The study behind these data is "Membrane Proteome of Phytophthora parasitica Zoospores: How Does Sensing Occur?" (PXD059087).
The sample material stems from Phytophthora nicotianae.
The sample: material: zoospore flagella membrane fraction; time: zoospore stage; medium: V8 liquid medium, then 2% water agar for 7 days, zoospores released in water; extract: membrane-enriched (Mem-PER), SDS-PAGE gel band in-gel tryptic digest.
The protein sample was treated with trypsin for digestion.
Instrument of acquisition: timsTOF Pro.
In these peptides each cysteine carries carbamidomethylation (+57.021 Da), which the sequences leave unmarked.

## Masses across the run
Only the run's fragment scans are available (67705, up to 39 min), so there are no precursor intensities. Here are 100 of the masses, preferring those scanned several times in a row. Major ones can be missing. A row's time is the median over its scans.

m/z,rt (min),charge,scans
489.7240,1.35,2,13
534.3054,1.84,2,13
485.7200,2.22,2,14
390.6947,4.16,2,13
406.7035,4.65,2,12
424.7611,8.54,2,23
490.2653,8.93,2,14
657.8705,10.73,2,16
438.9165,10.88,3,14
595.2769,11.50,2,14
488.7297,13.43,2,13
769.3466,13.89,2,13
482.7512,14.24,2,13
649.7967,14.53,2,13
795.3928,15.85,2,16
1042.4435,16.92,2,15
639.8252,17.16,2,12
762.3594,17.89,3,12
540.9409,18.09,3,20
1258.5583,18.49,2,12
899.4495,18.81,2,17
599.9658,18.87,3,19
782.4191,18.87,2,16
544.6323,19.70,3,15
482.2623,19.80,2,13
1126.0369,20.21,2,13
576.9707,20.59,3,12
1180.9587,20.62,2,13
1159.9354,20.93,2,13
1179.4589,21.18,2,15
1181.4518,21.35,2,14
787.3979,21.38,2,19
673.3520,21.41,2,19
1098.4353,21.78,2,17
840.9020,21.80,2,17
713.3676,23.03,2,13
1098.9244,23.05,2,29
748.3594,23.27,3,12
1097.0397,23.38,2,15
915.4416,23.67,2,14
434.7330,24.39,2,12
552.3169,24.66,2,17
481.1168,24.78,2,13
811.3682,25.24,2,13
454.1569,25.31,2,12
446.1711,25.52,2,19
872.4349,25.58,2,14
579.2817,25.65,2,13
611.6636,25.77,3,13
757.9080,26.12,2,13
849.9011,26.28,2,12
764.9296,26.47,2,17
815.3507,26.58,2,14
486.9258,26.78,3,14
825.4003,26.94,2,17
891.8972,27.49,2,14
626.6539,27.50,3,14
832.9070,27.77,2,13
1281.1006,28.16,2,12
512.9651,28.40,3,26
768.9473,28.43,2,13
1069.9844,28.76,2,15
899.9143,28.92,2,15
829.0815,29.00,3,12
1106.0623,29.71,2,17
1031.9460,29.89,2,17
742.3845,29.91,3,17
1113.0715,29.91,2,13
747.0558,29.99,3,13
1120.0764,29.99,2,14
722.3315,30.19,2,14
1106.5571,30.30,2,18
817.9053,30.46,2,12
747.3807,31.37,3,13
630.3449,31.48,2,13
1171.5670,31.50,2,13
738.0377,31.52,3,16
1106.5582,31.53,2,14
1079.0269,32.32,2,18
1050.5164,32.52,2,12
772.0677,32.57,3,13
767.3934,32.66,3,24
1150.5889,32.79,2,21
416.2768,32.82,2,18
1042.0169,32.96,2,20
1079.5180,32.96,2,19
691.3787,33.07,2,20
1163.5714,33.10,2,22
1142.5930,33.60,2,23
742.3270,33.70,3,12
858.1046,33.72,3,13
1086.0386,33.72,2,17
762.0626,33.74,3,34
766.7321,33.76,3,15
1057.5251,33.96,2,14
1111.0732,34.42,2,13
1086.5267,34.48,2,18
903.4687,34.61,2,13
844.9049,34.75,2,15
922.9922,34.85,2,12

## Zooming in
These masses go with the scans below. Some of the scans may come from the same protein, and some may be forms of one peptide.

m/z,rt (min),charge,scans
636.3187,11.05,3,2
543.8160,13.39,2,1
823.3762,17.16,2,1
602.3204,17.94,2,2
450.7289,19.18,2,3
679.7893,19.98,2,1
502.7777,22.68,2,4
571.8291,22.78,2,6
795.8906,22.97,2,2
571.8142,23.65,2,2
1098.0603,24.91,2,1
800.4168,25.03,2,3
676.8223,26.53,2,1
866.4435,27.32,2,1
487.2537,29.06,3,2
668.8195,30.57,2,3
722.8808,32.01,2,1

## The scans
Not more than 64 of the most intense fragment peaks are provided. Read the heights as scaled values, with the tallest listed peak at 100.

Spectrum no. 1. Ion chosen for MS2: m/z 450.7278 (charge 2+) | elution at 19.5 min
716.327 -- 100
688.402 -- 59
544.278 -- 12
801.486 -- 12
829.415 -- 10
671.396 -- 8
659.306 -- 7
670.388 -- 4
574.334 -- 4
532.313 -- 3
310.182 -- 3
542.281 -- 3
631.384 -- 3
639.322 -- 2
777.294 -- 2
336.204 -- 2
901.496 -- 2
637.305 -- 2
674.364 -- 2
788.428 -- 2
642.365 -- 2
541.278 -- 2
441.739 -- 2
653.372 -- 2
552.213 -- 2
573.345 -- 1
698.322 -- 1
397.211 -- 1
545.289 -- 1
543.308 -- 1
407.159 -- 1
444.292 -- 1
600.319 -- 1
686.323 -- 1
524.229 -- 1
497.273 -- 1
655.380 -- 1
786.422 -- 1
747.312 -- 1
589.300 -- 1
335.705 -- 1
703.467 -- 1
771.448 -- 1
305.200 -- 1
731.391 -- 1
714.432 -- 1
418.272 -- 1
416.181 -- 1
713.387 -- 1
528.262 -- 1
Assignments:
y6+	716.327
y4+	544.278
y7+	829.415
y5+	659.306
y2+	310.182
y6-H2O+	698.322
y3+	397.211
internal GDFS	407.159
Shortlist:
1. ALGDFSYK, probability 99%
Protein: protein-serine/threonine phosphatase (L914_06129, W2NNX9)

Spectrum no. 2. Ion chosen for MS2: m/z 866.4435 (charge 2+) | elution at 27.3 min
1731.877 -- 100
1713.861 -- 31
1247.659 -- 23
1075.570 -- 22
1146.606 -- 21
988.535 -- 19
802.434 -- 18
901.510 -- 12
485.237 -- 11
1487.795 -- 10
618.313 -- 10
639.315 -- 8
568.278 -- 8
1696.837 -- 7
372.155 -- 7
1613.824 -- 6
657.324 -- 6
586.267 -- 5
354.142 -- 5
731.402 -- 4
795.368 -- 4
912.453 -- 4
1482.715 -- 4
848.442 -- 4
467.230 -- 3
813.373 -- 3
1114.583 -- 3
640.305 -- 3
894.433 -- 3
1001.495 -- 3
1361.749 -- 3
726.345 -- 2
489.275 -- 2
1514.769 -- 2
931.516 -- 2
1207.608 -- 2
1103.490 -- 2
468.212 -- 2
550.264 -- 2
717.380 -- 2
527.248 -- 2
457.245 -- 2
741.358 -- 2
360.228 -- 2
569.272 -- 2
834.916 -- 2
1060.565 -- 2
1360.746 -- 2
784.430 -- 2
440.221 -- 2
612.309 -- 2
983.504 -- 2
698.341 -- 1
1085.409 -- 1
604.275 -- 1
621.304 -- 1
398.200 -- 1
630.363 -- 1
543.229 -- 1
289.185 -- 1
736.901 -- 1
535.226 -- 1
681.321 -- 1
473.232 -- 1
Assignments:
p+	1731.877
y13+	1247.659
y11+	1075.570
y12+	1146.606
y10+	988.535
y8+	802.434
y9+	901.510
b4+	485.237
y6+	618.313
b6-H2O+	639.315
b5-H2O+	568.278
b3+	372.155
b6+	657.324
b3-H2O+	354.142
y7+	731.402
b9-H2O+	912.453
b4-H2O+	467.230
b8-H2O+	813.373
b11+	1114.583
b6-NH3+	640.305
b10+	1001.495
y14+ 13C	1361.749
b7-H2O+	726.345
y5+	489.275
b4-NH3+	468.212
a4+	457.245
y4+	360.228
y14+	1360.746
y8-H2O+	784.430
y3+	289.185
Shortlist:
1. ENQLTASSVALEEAAAK, probability 99%
Protein: C2 NT-type domain-containing protein (L916_08339, W2J225)

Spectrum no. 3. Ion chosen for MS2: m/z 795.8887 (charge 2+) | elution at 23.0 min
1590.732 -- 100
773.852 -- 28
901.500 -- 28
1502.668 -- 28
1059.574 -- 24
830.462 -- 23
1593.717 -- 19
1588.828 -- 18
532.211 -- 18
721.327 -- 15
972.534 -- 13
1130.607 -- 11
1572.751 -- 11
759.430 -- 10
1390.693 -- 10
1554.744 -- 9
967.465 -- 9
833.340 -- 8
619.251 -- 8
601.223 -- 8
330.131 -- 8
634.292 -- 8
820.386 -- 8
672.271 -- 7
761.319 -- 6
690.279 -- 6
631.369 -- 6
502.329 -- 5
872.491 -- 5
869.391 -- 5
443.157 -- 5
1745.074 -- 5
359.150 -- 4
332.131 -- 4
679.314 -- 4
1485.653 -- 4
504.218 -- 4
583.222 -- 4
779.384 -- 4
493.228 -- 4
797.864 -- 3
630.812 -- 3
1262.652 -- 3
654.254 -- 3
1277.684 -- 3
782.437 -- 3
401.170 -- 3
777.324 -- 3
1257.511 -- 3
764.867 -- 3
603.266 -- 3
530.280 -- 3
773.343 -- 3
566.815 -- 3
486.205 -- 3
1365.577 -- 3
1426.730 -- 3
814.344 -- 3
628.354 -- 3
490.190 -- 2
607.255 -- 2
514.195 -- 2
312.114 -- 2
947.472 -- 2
Assignments:
y8+	901.500
y10+	1059.574
y7+	830.462
b5+	532.211
y9+	972.534
y11+	1130.607
y6+	759.430
y13+	1390.693
b6+	619.251
b6-H2O+	601.223
b3+	330.131
b7-H2O+	672.271
b8+	761.319
b7+	690.279
y5+	631.369
y4+	502.329
b4-H2O+	443.157
internal AEM	332.131
a5+	504.218
y10++	530.280
b9-H2O+	814.344
b5-H2O+	514.195
b3-H2O+	312.114
Shortlist:
1. EAEMASAAAQEEIIK, probability 99%
Protein: C2 NT-type domain-containing protein (L916_08339, W2J225)

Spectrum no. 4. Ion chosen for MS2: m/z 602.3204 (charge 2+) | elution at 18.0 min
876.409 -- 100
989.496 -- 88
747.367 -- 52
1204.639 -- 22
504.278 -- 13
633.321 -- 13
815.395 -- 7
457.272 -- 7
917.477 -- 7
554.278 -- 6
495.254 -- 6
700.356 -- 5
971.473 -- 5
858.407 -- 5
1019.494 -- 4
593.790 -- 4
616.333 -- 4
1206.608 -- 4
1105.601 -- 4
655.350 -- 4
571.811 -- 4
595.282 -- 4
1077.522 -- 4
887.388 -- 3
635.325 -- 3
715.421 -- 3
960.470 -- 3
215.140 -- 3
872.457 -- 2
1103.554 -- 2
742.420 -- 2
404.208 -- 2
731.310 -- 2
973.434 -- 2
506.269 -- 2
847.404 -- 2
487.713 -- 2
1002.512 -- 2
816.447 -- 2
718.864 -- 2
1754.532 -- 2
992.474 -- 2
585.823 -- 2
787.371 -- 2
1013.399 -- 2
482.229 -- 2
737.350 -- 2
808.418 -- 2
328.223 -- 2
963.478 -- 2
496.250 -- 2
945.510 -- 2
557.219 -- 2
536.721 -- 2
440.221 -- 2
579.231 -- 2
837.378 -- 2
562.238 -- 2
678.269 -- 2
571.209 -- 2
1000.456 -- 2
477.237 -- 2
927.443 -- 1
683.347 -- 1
Assignments:
y7+	876.409
y8+	989.496
y6+	747.367
y4+	504.278
y5+	633.321
b4+	457.272
b5-NH3+	554.278
y8++	495.254
b6+	700.356
y8-H2O+	971.473
y7-H2O+	858.407
b2+	215.140
b7+	787.371
b3+	328.223
Shortlist:
1. TLIENESLER, probability 99%
Protein: C2 NT-type domain-containing protein (L916_08339, W2J225)

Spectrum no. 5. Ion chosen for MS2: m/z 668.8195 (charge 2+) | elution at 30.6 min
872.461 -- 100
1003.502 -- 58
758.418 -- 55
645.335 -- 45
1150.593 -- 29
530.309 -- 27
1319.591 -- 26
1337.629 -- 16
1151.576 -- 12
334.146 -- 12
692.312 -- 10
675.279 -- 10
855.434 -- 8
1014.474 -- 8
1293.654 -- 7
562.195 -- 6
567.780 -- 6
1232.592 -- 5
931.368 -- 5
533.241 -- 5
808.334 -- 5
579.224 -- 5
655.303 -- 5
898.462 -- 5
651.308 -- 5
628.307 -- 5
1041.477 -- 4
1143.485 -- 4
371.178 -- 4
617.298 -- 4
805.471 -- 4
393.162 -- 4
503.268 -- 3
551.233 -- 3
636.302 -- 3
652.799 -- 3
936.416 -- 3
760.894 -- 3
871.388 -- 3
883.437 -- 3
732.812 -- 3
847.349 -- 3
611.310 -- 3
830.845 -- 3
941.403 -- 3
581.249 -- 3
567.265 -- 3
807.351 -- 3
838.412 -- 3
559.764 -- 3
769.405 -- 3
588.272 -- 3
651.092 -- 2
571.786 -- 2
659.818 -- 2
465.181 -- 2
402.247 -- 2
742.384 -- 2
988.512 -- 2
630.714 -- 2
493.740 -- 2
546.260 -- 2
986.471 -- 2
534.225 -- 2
Assignments:
y7+	872.461
y8+	1003.502
y6+	758.418
y5+	645.335
y4+	530.309
b3+	334.146
b6+	692.312
b6-NH3+	675.279
y7-NH3+	855.434
b5-NH3+	562.195
b5+	579.224
y5-NH3+	628.307
internal FMN	393.162
a5+	551.233
y10++	611.310
p-H2O++	659.818
b4+	465.181
y3+	402.247
y8-NH3++	493.740
y8-NH3+	986.471
Shortlist:
1. DAFMNLDQNIR, probability 99%
Protein: protein-serine/threonine phosphatase (L914_06129, W2NNX9)

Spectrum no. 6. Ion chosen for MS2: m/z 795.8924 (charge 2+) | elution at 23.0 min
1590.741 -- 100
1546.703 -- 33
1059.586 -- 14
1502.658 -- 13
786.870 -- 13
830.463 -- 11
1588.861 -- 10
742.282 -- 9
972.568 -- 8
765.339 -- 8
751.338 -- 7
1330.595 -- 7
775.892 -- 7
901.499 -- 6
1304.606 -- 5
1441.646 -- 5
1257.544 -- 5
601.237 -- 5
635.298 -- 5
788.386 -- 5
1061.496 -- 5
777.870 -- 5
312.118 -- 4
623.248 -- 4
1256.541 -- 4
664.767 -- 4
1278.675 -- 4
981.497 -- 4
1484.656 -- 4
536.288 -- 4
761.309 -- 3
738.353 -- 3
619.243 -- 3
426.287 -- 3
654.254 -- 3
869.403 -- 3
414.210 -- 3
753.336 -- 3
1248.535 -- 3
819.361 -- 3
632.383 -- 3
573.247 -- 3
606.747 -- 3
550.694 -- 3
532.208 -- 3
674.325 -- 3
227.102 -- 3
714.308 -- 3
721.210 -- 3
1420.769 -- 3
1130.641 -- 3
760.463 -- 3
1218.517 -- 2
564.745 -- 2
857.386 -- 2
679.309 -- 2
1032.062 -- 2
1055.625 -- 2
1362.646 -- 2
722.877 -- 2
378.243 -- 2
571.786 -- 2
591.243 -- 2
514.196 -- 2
The same precursor as scan 3 and at about the same time. Recurring here: scan 3's b5+, b6+, b8+, y7+, y8+ and y10+.
Assignments:
y10+	1059.586
p-H2O++	786.870
y7+	830.463
y8+	901.499
b6-H2O+	601.237
b3-H2O+	312.118
b8+	761.309
b6+	619.243
b5+	532.208
b12+	1218.517
a6+	591.243
b5-H2O+	514.196
Shortlist:
1. EAEMASAAAQEEIIK, probability 90%
Protein: C2 NT-type domain-containing protein (L916_08339, W2J225)

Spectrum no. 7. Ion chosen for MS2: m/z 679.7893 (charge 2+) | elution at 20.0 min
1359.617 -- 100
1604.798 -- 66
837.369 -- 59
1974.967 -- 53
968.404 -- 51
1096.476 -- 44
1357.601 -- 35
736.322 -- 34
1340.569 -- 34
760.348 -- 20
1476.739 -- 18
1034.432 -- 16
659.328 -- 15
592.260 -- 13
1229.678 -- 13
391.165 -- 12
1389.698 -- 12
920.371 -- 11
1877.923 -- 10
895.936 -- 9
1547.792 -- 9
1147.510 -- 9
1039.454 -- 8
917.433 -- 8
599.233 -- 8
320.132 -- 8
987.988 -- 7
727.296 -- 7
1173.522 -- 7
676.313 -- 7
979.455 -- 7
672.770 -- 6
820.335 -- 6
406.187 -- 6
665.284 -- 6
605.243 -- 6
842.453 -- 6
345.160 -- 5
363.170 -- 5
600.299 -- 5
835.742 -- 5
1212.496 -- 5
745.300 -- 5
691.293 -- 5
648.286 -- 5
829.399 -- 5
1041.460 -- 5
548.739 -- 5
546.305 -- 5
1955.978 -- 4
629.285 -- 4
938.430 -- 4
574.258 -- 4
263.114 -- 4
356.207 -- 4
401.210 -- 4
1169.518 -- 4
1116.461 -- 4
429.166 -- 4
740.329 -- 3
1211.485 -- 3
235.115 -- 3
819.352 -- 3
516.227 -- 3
Assignments:
y7+	837.369
y8+	968.404
y10+	1096.476
y6+	736.322
b4+	391.165
y9+	1039.454
b3+	320.132
y7-NH3+	820.335
y5+	665.284
b6-H2O+	605.243
a4+	363.170
y10++	548.739
y11+	1211.485
y7-H2O+	819.352
y4-H2O+	516.227
Shortlist:
1. FDGAMTAMEEEK, probability 99%
Protein: C2 NT-type domain-containing protein (L916_08339, W2J225)

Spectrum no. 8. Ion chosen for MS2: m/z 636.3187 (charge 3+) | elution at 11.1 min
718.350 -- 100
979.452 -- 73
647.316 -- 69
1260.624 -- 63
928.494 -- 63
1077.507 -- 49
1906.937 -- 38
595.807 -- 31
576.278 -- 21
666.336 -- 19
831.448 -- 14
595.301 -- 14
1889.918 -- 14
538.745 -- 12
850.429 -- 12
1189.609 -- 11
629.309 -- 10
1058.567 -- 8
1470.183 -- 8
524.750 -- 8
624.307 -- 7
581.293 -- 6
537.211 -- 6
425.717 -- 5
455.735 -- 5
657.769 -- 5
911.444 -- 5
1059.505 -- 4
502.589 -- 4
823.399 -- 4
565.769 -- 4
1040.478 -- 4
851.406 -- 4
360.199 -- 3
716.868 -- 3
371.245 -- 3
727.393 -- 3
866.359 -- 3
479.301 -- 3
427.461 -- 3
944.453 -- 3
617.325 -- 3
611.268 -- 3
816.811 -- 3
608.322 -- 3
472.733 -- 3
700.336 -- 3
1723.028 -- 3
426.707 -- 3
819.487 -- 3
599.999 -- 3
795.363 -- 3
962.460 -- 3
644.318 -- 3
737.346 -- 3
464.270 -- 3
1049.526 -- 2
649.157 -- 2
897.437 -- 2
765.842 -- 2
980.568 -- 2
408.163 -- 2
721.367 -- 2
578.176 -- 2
Assignments:
y7+	718.350
b10+	979.452
y6+	647.316
b13+	1260.624
y9+	928.494
p+	1906.937
y5+	576.278
b14++	666.336
y8+	831.448
b12++	595.301
b11++	538.745
b12+	1189.609
y6-H2O+	629.309
b9++	425.717
y9-H2O++	455.735
y9-NH3+	911.444
y3+	360.199
b15++	716.868
y7-H2O+	700.336
y18++	897.437
b8+	721.367
Shortlist:
1. IAGHPASSEEPIAATDNAR, probability 99%
Protein: C2 NT-type domain-containing protein (L916_08339, W2J225)

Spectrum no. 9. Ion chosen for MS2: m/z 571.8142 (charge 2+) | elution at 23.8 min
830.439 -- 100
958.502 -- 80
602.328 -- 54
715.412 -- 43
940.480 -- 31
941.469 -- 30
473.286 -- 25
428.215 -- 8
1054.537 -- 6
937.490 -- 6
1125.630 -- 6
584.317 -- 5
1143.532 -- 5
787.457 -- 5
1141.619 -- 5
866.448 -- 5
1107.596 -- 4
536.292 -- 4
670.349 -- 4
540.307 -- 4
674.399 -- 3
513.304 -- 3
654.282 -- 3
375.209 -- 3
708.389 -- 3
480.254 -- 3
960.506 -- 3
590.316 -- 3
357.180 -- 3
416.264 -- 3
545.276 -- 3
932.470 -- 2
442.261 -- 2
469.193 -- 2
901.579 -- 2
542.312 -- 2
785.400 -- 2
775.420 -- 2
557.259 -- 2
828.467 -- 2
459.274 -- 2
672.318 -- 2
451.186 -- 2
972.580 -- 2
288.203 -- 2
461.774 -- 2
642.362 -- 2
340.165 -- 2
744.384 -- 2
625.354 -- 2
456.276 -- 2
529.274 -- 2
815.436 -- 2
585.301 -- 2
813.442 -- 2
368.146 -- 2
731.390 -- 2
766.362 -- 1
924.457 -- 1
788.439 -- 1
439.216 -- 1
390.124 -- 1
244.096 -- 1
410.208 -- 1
Assignments:
y7+	830.439
y8+	958.502
y5+	602.328
y6+	715.412
y8-H2O+	940.480
y8-NH3+	941.469
y4+	473.286
b4+	428.215
y5-H2O+	584.317
y9++	536.292
b6+	670.349
internal LQD	357.180
y3+	416.264
y2+	288.203
y5-NH3+	585.301
internal QD	244.096
b4-H2O+	410.208
Shortlist:
1. ALQDLEGQLR, probability 99%
Protein: C2 NT-type domain-containing protein (L916_08339, W2J225)

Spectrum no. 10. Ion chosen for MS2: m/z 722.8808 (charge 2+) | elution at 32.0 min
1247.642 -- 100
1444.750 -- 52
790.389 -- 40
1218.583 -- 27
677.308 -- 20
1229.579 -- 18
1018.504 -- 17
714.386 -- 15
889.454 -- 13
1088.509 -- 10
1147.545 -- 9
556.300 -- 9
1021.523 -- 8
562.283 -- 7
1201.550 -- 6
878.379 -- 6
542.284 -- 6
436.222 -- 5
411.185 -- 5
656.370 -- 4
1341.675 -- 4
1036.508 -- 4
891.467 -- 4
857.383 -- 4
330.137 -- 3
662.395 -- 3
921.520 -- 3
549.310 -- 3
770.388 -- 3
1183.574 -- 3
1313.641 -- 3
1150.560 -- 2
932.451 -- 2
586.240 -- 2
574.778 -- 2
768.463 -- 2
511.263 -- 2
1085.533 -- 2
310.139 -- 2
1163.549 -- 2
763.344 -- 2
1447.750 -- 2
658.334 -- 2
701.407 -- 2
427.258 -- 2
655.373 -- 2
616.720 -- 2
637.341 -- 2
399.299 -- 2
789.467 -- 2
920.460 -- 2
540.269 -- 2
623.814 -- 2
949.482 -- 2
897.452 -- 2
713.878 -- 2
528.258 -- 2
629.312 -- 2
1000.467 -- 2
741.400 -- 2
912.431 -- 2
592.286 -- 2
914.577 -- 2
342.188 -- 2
Assignments:
p+	1444.750
y6+	790.389
y10+	1218.583
y5+	677.308
y8+	1018.504
y7+	889.454
y9+	1147.545
b5+	556.300
y4+	562.283
y10-NH3+	1201.550
b7+	768.463
b4+	427.258
b6+	655.373
p-H2O++	713.878
Shortlist:
1. LIAEEVLDNCLR, probability 99%
Protein: protein-serine/threonine phosphatase (L914_06129, W2NNX9)

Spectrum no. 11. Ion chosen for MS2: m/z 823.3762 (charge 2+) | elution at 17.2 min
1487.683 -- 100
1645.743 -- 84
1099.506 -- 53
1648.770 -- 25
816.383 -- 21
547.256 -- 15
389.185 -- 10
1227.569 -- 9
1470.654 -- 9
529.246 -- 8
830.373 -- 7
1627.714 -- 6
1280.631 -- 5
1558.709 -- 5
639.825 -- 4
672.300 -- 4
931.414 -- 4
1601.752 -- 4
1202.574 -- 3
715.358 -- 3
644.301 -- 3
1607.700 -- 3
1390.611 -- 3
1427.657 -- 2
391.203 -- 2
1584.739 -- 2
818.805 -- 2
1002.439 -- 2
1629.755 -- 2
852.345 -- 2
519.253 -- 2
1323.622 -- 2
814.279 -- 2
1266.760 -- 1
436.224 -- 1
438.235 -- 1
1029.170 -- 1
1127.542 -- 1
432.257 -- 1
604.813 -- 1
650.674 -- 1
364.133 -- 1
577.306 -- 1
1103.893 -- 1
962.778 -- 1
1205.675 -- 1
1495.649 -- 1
Assignments:
y14+	1487.683
p+	1645.743
y11+	1099.506
y8+	816.383
b5+	547.256
internal PYQ	389.185
y12+	1227.569
y14-NH3+	1470.654
b5-H2O+	529.246
b8+	830.373
y15+	1558.709
internal PYQPAD	672.300
y9+	931.414
b6+	644.301
y13+	1390.611
y10+	1002.439
y4+	432.257
Shortlist:
1. SAPYQPADPGDDGSLR, probability 99%
Protein: C2 NT-type domain-containing protein (L916_08339, W2J225)

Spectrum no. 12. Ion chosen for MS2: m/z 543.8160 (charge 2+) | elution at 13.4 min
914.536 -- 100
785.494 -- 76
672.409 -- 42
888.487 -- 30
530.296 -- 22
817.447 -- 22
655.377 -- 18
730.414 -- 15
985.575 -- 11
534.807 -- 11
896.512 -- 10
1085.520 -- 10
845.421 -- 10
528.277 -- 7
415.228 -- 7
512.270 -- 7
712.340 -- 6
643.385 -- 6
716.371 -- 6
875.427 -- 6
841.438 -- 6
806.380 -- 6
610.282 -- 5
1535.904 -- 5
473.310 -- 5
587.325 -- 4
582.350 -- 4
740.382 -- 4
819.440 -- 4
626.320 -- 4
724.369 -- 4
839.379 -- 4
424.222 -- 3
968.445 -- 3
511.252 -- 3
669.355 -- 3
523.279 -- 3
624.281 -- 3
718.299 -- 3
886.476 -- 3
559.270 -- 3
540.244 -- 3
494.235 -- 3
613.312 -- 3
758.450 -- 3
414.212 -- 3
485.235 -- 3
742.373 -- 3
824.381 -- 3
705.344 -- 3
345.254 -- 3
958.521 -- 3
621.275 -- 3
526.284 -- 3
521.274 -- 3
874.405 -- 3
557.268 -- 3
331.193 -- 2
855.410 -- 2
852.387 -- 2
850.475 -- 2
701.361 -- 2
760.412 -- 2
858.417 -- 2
Assignments:
y8+	914.536
y7+	785.494
y6+	672.409
y6-NH3+	655.377
y9+	985.575
p-H2O++	534.807
b8+	841.438
y4+	473.310
b7-H2O+	724.369
b7+	742.373
y3+	345.254
Shortlist:
1. TAELQAQVVK, probability 99%
Protein: C2 NT-type domain-containing protein (L916_08339, W2J225)

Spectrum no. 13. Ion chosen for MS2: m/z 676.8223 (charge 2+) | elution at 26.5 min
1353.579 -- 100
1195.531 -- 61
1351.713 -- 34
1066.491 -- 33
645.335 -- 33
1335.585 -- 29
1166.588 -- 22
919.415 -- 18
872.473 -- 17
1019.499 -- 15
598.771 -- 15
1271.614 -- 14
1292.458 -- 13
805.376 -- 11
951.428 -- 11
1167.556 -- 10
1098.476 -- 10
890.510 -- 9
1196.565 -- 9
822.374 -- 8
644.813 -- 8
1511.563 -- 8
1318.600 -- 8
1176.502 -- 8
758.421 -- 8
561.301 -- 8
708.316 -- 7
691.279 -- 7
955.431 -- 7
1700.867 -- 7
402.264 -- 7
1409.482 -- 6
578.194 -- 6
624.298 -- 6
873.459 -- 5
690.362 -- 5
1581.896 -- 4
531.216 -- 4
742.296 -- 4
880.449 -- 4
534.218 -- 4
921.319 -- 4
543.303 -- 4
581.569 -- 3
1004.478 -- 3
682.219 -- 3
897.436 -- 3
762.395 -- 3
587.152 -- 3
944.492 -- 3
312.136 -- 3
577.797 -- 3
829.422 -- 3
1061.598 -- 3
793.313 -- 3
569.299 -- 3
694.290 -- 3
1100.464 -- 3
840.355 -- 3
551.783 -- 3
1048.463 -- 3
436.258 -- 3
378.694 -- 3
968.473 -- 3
Relative to scan 5, this peptide measures about 16.01 Da heavier. Recurring here: scan 5's y5+, y6+ and y7+. Moved by the same mass: scan 5's b6+ to 708.316, y8+ to 1019.499.
Assignments:
y5+	645.335
y7+	872.473
y8+	1019.499
y6+	758.421
b6+	708.316
b6-NH3+	691.279
b5-NH3+	578.194
Shortlist:
1. DAFM[Oxidation]NLDQNIR, probability 90%
Protein: protein-serine/threonine phosphatase (L914_06129, W2NNX9)

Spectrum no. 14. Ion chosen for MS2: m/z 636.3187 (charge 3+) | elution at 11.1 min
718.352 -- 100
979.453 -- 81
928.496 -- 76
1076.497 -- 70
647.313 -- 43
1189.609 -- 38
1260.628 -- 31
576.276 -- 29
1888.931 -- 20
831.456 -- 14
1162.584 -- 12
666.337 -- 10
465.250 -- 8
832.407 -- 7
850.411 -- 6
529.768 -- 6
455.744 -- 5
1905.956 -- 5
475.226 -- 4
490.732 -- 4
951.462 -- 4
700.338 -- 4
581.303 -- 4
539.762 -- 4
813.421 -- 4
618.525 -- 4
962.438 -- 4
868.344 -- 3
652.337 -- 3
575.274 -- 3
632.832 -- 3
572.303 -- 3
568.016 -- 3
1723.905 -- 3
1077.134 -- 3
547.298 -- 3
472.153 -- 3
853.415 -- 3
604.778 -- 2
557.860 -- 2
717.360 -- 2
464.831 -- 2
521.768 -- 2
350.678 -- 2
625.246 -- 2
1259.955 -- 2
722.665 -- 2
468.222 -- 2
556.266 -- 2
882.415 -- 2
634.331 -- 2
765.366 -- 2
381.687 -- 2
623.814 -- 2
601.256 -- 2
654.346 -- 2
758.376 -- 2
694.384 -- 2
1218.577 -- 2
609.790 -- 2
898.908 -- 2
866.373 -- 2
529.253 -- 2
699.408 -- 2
Same precursor as scan 8 and at about the same time. Recurring here: scan 8's b10+, b13+, b14++, y5+, y6+, y7+ and y9+.
Assignments:
y7+	718.352
b10+	979.453
y9+	928.496
b11+	1076.497
y6+	647.313
b13+	1260.628
y5+	576.276
b14++	666.337
b9-H2O+	832.407
b9+	850.411
y9-H2O++	455.744
y4+	475.226
a10+	951.462
y7-H2O+	700.338
y8-H2O+	813.421
b6+	547.298
y7-H2O++	350.678
b7+	634.331
b16-H2O++	765.366
Shortlist:
1. IAGHPASSEEPIAATDNAR, probability 99%
Protein: C2 NT-type domain-containing protein (L916_08339, W2J225)

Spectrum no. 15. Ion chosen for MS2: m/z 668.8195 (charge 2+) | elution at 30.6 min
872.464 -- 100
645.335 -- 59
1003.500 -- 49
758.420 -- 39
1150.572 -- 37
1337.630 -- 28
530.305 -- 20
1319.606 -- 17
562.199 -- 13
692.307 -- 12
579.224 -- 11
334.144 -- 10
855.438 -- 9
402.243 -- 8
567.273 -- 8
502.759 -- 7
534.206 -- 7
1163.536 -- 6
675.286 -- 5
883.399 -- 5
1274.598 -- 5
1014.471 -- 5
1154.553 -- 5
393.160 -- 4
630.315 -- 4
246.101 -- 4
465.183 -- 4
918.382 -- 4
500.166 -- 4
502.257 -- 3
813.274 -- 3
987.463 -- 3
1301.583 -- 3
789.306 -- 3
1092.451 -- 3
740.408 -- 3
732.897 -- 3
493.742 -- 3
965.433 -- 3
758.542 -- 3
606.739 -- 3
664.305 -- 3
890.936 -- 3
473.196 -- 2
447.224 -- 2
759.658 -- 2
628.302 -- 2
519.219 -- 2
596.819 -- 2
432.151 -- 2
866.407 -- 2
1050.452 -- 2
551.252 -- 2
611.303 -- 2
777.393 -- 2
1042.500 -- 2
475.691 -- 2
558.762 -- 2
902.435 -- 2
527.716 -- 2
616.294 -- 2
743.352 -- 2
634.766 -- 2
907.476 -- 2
Same precursor as scan 5 and at about the same time. Shared peaks include scan 5's b6+, y3+, y4+, y5+, y6+, y7+, y8+ and y10++.
Assignments:
y7+	872.464
y5+	645.335
y8+	1003.500
y6+	758.420
y9+	1150.572
y4+	530.305
b5-NH3+	562.199
b6+	692.307
b5+	579.224
b3+	334.144
y7-NH3+	855.438
y3+	402.243
y9-NH3++	567.273
b6-NH3+	675.286
internal FMN	393.160
b4+	465.183
b8-NH3+	918.382
y8++	502.257
y6-H2O+	740.408
y8-NH3++	493.742
y5-NH3+	628.302
y10++	611.303
Shortlist:
1. DAFMNLDQNIR, probability 99%
Protein: protein-serine/threonine phosphatase (L914_06129, W2NNX9)

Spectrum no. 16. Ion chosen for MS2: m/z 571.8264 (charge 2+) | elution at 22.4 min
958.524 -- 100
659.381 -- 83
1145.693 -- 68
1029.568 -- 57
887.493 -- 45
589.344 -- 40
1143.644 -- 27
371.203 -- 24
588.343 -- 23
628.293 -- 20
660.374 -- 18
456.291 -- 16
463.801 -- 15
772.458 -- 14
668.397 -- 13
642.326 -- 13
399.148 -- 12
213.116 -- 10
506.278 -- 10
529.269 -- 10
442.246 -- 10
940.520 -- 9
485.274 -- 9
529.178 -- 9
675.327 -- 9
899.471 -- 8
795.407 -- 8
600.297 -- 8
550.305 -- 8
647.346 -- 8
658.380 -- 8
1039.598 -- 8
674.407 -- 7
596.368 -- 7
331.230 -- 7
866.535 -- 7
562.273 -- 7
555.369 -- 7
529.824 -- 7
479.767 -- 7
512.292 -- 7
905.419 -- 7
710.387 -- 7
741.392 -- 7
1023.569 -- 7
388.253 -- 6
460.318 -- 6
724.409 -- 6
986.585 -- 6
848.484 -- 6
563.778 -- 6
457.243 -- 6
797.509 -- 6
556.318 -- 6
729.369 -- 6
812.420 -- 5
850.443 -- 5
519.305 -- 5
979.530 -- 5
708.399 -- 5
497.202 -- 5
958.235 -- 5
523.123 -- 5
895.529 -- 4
Assignments:
y10+	958.524
y7+	659.381
y11+	1029.568
y9+	887.493
y6+	588.343
y8+	772.458
y11-H2O++	506.278
y10-H2O+	940.520
y3+	331.230
y10++	479.767
y4+	388.253
b9+	812.420
Shortlist:
1. LAADLAAEGIAK, probability 99%
Protein: protein-serine/threonine phosphatase (L914_06129, W2NNX9)

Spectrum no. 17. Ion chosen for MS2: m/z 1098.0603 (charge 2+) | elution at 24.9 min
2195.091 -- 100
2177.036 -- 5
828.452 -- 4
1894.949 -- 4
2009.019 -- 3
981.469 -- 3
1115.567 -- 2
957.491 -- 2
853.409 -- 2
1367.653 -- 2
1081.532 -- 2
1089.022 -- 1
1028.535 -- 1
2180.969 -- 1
Assignments:
p+	2195.091
y7+	828.452
y18+	2009.019
b9+	981.469
y10+	1115.567
y8+	957.491
b8+	853.409
b13+	1367.653
y9+	1028.535
Shortlist:
1. ADLPAEQQQVSAEPDIEVQK, probability 90%
Protein: protein-serine/threonine phosphatase (L914_06129, W2NNX9)

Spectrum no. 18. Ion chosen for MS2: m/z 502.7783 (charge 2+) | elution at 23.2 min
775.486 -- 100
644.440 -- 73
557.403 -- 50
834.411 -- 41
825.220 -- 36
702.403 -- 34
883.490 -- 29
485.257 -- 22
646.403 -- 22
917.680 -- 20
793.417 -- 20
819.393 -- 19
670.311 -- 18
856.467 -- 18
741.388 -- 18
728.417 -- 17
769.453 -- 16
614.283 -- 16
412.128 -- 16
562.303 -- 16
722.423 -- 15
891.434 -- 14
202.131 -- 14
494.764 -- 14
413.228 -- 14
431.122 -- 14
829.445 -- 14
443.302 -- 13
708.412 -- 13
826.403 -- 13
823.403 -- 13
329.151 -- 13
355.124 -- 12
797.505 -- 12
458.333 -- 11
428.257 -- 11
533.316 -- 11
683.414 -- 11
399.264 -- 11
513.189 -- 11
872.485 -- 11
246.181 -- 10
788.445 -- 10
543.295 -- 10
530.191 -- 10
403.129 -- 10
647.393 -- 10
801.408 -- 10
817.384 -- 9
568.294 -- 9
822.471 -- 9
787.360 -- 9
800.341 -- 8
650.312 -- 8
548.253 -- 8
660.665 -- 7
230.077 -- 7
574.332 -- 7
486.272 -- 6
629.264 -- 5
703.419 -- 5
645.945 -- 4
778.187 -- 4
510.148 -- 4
Assignments:
y6+	644.440
y5+	557.403
b4-NH3+	431.122
y4+	458.333
y8-NH3+	872.485
y2+	246.181
b5-NH3+	530.191
b2+	230.077
b6-NH3+	629.264
Shortlist:
1. DNMSVVIVK, probability 99%
Protein: protein-serine/threonine phosphatase (L914_06129, W2NNX9)

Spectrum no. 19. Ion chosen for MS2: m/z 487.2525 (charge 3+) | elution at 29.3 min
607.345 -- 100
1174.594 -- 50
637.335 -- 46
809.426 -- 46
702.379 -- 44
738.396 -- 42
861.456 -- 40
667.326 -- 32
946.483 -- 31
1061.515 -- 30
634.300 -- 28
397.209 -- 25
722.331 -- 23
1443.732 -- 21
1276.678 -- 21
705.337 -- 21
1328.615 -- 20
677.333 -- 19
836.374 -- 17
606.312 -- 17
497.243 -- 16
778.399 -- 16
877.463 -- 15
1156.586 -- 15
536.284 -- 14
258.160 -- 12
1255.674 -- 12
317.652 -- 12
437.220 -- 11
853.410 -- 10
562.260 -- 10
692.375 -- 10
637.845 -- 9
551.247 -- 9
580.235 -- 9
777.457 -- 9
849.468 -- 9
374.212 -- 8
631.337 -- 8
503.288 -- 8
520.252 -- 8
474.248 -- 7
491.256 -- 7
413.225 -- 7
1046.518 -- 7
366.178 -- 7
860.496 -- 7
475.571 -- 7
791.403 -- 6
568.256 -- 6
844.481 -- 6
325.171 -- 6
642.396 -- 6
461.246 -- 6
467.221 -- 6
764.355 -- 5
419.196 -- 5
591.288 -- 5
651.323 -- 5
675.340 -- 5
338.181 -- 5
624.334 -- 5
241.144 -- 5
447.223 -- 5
Assignments: nothing assigned
Shortlist: unassigned

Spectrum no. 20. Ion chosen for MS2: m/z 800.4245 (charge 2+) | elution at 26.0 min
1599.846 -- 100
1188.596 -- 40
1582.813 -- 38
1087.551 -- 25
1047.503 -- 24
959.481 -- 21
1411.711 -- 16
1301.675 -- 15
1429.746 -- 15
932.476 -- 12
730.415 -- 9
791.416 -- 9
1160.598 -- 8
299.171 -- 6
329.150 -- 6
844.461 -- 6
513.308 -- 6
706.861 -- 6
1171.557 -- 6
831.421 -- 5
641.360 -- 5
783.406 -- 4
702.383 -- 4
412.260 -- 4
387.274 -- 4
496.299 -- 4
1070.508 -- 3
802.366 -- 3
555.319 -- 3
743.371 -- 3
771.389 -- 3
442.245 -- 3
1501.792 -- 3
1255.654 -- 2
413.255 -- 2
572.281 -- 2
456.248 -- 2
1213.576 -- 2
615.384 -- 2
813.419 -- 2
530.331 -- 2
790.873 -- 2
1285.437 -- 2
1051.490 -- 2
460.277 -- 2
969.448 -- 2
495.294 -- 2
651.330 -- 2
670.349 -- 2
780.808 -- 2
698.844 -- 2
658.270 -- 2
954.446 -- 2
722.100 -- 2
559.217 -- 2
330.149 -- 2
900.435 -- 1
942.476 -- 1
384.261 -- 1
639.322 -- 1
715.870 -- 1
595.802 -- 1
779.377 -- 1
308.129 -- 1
Assignments:
p+	1599.846
y10+	1188.596
y9+	1087.551
y8+	959.481
y12-H2O+	1411.711
y11+	1301.675
y12+	1429.746
y6+	730.415
p-H2O++	791.416
b3+	299.171
y7+	844.461
b5+	513.308
y12-NH3++	706.861
y10-NH3+	1171.557
b6+	641.360
b4+	412.260
y3+	387.274
y9-NH3+	1070.508
b11+	1213.576
y5+	615.384
b5-H2O+	495.294
y11++	651.330
y8-NH3+	942.476
a4+	384.261
Shortlist:
1. VAQLTQDNDDLVIR, probability 99%
Protein: C2 NT-type domain-containing protein (L916_08339, W2J225)
Further peaks fit a co-eluting peptide: VNDLLDTEGNAALEK (2+), giving b3+ 329.150, y4+ 460.277, b5+ 555.319, b6+ 670.349, y7+ 702.383, b7+ 771.389, y8+ 831.421, b8+ 900.435, y9+ 932.476, y10+ 1047.503

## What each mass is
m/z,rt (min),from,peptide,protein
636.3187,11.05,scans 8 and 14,IAGHPASSEEPIAATDNAR,C2 NT-type domain-containing protein (W2J225)
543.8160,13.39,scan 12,TAELQAQVVK,C2 NT-type domain-containing protein (W2J225)
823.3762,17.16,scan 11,SAPYQPADPGDDGSLR,C2 NT-type domain-containing protein (W2J225)
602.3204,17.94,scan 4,TLIENESLER,C2 NT-type domain-containing protein (W2J225)
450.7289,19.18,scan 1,ALGDFSYK,protein-serine/threonine phosphatase (W2NNX9)
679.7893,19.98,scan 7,FDGAMTAMEEEK,C2 NT-type domain-containing protein (W2J225)
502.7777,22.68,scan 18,DNMSVVIVK,protein-serine/threonine phosphatase (W2NNX9)
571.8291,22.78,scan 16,LAADLAAEGIAK,protein-serine/threonine phosphatase (W2NNX9)
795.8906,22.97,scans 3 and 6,EAEMASAAAQEEIIK,C2 NT-type domain-containing protein (W2J225)
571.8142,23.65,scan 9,ALQDLEGQLR,C2 NT-type domain-containing protein (W2J225)
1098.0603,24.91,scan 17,ADLPAEQQQVSAEPDIEVQK,protein-serine/threonine phosphatase (W2NNX9)
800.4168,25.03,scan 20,VAQLTQDNDDLVIR,C2 NT-type domain-containing protein (W2J225)
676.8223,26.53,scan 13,DAFM[Oxidation]NLDQNIR,protein-serine/threonine phosphatase (W2NNX9)
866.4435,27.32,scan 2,ENQLTASSVALEEAAAK,C2 NT-type domain-containing protein (W2J225)
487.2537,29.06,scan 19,unknown,-
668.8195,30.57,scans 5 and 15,DAFMNLDQNIR,protein-serine/threonine phosphatase (W2NNX9)
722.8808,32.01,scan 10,LIAEEVLDNCLR,protein-serine/threonine phosphatase (W2NNX9)

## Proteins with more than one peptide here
- Scans 1, 5, 10, 13, 15, 16, 17 and 18: 6 peptides of protein-serine/threonine phosphatase (L914_06129, W2NNX9). These scans cover residues 66-77, 107-117, 200-207, 210-229, 270-281 and 286-294 of its 344 residues.
- Scans 2, 3, 4, 6, 7, 8, 9, 11, 12, 14 and 20: 9 peptides of C2 NT-type domain-containing protein (L916_08339, W2J225). These scans cover residues 54-69, 238-256, 262-271, 499-510, 519-533, 599-615, 655-664, 684-693 and 768-781 of its 794 residues.